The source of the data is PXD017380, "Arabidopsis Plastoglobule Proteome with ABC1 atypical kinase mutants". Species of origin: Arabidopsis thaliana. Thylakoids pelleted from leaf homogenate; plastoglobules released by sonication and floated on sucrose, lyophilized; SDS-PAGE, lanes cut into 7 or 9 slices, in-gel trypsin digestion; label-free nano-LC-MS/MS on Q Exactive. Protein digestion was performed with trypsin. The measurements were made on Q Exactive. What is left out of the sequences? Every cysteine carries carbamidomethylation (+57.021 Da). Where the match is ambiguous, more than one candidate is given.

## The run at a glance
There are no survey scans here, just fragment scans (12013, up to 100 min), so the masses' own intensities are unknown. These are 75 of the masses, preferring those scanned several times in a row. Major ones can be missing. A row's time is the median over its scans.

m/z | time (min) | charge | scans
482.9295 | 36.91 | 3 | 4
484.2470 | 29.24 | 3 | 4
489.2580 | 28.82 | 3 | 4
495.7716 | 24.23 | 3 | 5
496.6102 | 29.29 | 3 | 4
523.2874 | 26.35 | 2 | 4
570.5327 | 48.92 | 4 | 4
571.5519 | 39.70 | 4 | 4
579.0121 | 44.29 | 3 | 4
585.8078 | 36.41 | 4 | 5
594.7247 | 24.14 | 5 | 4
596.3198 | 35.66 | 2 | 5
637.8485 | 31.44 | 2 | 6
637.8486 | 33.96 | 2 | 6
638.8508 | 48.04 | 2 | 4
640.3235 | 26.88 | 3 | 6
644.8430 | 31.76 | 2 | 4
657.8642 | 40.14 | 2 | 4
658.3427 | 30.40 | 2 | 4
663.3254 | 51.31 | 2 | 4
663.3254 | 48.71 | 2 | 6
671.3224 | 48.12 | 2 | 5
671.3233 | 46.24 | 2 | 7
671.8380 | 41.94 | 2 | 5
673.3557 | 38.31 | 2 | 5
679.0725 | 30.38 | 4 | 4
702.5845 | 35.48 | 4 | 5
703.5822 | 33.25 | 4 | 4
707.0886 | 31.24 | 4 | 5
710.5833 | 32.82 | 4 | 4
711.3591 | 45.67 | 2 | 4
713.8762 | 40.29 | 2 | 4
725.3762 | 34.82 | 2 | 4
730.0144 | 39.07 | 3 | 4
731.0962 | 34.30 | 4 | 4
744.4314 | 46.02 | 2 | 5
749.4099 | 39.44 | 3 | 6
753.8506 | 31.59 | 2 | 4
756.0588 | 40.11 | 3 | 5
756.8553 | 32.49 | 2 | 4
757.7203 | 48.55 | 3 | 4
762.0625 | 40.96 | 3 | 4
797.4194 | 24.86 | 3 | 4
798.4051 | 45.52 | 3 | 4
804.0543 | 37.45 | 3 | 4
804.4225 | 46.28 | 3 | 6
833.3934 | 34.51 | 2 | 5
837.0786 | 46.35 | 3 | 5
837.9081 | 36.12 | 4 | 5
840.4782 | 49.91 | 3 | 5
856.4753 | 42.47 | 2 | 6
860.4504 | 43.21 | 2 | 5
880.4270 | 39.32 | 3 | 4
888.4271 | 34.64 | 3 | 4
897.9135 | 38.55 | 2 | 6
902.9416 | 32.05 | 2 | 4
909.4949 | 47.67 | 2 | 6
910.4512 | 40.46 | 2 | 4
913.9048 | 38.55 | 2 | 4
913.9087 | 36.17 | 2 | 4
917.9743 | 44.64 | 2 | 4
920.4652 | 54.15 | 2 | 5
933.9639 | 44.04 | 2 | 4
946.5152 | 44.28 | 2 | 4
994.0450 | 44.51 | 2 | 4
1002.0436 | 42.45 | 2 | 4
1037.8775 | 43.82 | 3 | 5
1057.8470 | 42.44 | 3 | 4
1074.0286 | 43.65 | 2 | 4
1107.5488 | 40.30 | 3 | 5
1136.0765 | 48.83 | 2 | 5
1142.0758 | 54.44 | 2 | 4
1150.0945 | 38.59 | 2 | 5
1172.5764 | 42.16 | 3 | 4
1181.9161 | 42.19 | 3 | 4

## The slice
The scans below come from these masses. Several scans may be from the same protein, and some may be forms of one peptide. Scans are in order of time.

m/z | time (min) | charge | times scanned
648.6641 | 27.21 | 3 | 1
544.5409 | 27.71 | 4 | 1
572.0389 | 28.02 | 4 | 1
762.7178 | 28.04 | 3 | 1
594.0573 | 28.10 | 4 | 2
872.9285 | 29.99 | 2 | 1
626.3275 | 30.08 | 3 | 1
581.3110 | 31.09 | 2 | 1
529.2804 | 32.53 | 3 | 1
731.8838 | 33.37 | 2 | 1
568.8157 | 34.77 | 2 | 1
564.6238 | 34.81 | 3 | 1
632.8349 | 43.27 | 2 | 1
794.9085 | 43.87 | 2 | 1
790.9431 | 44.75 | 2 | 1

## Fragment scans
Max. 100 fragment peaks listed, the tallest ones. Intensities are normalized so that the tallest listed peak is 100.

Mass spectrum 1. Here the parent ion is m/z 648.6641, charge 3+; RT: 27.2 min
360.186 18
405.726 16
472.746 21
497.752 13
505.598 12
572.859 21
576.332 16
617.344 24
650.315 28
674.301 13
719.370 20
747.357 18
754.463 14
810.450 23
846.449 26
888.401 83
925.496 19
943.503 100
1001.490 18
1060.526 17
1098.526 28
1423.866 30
Peaks accounted for: y5 at 617.344 | y7 +TQ at 846.449 | y8 +P at 943.503 | b7 at 674.301 | b9 +VD at 888.401 | b10 +I at 1001.490 | b11 +P at 1098.526 | y8-H2O at 925.496
Top hit: AKGENSSVDIPTQNSIQR - probable

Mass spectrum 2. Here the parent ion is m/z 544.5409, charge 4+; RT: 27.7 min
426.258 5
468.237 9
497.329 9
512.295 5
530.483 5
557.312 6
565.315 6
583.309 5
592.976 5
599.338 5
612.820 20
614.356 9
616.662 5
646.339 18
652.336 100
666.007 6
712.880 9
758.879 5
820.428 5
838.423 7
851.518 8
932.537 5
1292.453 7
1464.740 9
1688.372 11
Peaks accounted for: y7 at 851.518 | y7++ at 426.258 | y11++ at 612.820 | y13++ +SL at 712.880 | b5 at 565.315 | b7 +WS at 838.423
Top hit: VRPDPWSLSDGNPEKPKPR - probable

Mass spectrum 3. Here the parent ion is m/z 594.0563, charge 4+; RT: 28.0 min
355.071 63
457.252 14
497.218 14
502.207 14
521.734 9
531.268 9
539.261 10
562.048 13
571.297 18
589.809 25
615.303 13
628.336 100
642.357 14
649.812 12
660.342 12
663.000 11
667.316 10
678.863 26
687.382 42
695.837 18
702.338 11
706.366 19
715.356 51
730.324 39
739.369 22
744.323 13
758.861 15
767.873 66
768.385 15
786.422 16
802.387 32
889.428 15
Peaks accounted for: y4 at 457.252 | y5 +N at 571.297 | y7 +SG at 715.356 | y8 +S at 802.387 | y9 +S at 889.428 | b13++ at 678.863 | b15++ +QS at 786.422 | precursor-NH3++++ at 589.809
Top hit: AALLLGTHHVVEDQSSSGNQGPR - probable

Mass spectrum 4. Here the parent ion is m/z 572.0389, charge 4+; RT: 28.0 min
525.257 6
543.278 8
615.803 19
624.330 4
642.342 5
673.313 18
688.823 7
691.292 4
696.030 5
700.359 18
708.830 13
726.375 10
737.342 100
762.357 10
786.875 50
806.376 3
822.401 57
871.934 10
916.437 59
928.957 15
Peaks accounted for: y5 at 691.292 | y7 +PK at 916.437 | y10++ +GEK at 615.803 | y11++ +D at 673.313 | y12++ +A at 708.830 | y13++ +G at 737.342 | y14++ +V at 786.875 | y15++ +A at 822.401 | y16++ +V at 871.934 | y17++ +N at 928.957 | b5 at 543.278 | b6 +V at 642.342 | b5-H2O at 525.257 | b6-H2O at 624.330
Top hit: SEVLNVAVGADGEKPKEEEER - secure

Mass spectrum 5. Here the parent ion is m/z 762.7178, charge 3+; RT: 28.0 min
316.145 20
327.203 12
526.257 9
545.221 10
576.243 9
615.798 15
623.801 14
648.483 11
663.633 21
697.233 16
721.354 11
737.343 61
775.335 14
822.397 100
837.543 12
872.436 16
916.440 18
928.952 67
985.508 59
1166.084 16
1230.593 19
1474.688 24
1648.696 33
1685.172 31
Peaks accounted for: y7 at 916.440 | y10 +GEK at 1230.593 | y10++ at 615.798 | y13++ +GAD at 737.343 | y15++ +AV at 822.397 | y17++ +NV at 928.952 | y18++ +L at 985.508 | b3 +SEV at 316.145 | y4-NH3 at 545.221 | b5-NH3 at 526.257 | int. VLN at 327.203
Top hit: SEVLNVAVGADGEKPKEEEER at M+1 - probable

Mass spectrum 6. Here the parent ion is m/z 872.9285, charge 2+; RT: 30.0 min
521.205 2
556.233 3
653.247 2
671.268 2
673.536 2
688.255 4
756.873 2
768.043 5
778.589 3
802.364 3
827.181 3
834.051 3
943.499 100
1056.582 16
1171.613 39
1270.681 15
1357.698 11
Peaks accounted for: y8 at 943.499 | y9 +I at 1056.582 | y10 +D at 1171.613 | y11 +V at 1270.681 | y12 +S at 1357.698 | b8 at 802.364 | b6-H2O at 556.233 | b7-H2O at 671.268
Top hit: GENSSVDIPTQNSIQR - probable

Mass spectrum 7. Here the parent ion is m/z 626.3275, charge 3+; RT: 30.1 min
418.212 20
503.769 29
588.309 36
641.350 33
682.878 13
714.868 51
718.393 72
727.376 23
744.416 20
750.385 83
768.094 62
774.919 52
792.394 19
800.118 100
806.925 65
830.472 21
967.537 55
Peaks accounted for: y8 at 830.472 | y9 +H at 967.537 | y12++ +SQV at 641.350 | y13++ +M(+15.99) at 714.868 | y14++ +A at 750.385 | y15++ +L at 806.925
Top hit: TYLAM(+15.99)SQVHLNSGNVVK - probable

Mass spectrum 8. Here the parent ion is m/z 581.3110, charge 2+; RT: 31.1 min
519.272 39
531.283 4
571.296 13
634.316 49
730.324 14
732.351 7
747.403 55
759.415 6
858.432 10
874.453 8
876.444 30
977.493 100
Peaks accounted for: y6 at 634.316 | y7 +L at 747.403 | y8 +E at 876.444 | y9 +T at 977.493 | y8-H2O at 858.432
Top hit: AITELDGVTSR - probable

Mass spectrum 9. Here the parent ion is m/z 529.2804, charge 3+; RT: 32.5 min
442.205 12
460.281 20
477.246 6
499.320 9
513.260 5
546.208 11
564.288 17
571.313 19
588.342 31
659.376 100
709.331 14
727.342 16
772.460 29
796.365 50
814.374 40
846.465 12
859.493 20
Peaks accounted for: y4 at 460.281 | y5 +Q at 588.342 | y6 +A at 659.376 | y7 +L at 772.460 | y8 +S at 859.493 | b4 at 477.246 | b5 +S at 564.288 | b6 +Y at 727.342 | b7 +S at 814.374 | y5-NH3 at 571.313 | b6-H2O at 709.331 | b7-H2O at 796.365
Top hit: IHPESYSLAQELAK - secure

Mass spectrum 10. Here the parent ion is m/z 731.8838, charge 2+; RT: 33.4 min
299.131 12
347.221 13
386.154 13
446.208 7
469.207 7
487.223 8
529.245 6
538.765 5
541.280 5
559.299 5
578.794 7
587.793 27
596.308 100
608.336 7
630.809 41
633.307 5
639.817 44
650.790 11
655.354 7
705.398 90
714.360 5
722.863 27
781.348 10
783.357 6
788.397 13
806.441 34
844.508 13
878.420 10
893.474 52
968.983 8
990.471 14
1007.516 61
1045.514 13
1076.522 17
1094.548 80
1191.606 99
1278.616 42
Peaks accounted for: y5 at 608.336 | y6 +P at 705.398 | y7 +T at 806.441 | y8 +S at 893.474 | y9 +N at 1007.516 | y10 +S at 1094.548 | y11 +P at 1191.606 | y11++ at 596.308 | y12 +S at 1278.616 | y12++ at 639.817 | y9-NH3 at 990.471 | y10-H2O at 1076.522 | y10-H2O++ at 538.765 | y11-NH3++ at 587.793 | y12-H2O++ at 630.809 | precursor-H2O++ at 722.863
Top hit: ALSPSNSTPNFSLK - secure

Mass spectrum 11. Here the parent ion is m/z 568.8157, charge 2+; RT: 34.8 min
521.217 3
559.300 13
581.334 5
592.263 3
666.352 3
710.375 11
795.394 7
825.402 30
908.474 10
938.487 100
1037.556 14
Peaks accounted for: y5 at 581.334 | y6 +E at 710.375 | y7 +D at 825.402 | y8 +L at 938.487 | y9 +V at 1037.556
Top hit: VVLDEYLASK - secure

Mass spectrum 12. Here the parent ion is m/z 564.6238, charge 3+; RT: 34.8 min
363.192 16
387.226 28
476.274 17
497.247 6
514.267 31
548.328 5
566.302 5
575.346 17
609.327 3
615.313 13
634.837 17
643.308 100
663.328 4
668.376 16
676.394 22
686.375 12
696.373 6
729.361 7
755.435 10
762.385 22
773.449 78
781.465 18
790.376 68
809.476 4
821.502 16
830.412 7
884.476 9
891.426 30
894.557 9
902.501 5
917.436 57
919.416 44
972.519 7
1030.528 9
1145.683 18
Peaks accounted for: y3 +SEK at 363.192 | y4 +L at 476.274 | y5 +V at 575.346 | y6 +T at 676.394 | y7 +P at 773.449 | y7++ at 387.226 | y8 +E at 902.501 | b4 at 514.267 | b5 +E at 643.308 | b6 +F at 790.376 | b7 +E at 919.416 | y7-H2O at 755.435 | y8-H2O at 884.476 | b4-NH3 at 497.247 | a5 at 615.313 | a6 at 762.385 | a7 at 891.426
Top hit: RLEDEFEPTVLSEK - secure

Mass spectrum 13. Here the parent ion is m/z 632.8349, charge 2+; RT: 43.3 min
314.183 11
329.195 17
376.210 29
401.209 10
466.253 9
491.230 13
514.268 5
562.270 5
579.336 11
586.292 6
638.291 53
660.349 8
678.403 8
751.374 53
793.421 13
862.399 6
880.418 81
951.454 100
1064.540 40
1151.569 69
Peaks accounted for: y5 at 638.291 | y6 +L at 751.374 | y7 +E at 880.418 | y8 +A at 951.454 | y9 +L at 1064.540 | y10 +S at 1151.569
Top hit: ISLAELFDSNR - secure

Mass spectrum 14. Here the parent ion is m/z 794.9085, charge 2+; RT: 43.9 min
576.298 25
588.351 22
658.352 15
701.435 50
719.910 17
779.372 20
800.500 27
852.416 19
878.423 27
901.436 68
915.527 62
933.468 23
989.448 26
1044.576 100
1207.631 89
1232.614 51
Peaks accounted for: y5 at 588.351 | y6 +L at 701.435 | y7 +V at 800.500 | y8 +D at 915.527 | y9 +E at 1044.576 | y10 +Y at 1207.631
Top hit: AYFYEDVLQATIR - secure

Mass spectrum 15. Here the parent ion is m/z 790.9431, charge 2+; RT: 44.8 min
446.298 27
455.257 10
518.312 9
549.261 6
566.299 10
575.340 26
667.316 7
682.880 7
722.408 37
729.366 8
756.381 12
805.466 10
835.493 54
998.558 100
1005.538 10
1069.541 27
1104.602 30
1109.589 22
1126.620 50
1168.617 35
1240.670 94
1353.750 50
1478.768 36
Peaks accounted for: y4 at 446.298 | y5 +E at 575.340 | y6 +F at 722.408 | y7 +L at 835.493 | y8 +Y at 998.558 | y9 +Q at 1126.620 | y10 +N at 1240.670 | y11 +L at 1353.750 | b4 at 455.257 | y9-NH3 at 1109.589 | b5-NH3 at 566.299 | b6-NH3 at 729.366
Top hit: LNLNQYLFESVIK - secure

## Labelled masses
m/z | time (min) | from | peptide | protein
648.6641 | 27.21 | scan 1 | AKGENSSVDIPTQNSIQR | VIR
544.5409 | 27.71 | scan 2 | VRPDPWSLSDGNPEKPKPR | EMB976
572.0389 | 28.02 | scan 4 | SEVLNVAVGADGEKPKEEEER | SWI3D
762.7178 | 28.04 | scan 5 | SEVLNVAVGADGEKPKEEEER at M+1 | SWI3D
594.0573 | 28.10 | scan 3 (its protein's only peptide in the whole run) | AALLLGTHHVVEDQSSSGNQGPR | VLN3 (rests on one peptide)
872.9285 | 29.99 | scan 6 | GENSSVDIPTQNSIQR | VIR
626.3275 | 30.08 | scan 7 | TYLAM(+15.99)SQVHLNSGNVVK | EMB976
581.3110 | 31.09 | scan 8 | AITELDGVTSR | At4g34450
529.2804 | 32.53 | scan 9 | IHPESYSLAQELAK | SPT6
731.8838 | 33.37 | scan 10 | ALSPSNSTPNFSLK | INO80
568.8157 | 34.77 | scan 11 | VVLDEYLASK | SPT6
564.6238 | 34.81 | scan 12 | RLEDEFEPTVLSEK | SPT6
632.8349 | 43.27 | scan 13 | ISLAELFDSNR | INO80
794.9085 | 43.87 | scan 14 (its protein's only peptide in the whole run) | AYFYEDVLQATIR | At5g35170 (rests on one peptide)
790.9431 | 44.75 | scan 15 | LNLNQYLFESVIK | SPT6

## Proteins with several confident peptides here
- Scans 1 and 6: 2 peptides of Protein virilizer homolog (VIR, F4J8G7). These scans cover residues 1525-1542 of its 2138 residues.
- Scans 2 and 7: 2 peptides of Pentatricopeptide repeat-containing protein At5g27270 (EMB976, O04647). These scans cover residues 39-57 and 435-451 of its 1038 residues.
- Scans 9, 11, 12 and 15: 4 peptides of Transcription elongation factor SPT6 homolog (SPT6, A8MS85). These scans cover residues 244-257, 418-430, 996-1009 and 1044-1053 of its 1647 residues.
- Scans 10 and 13: 2 peptides of Chromatin-remodeling ATPase INO80 (INO80, Q8RXS6). These scans cover residues 263-276 and 850-860 of its 1507 residues.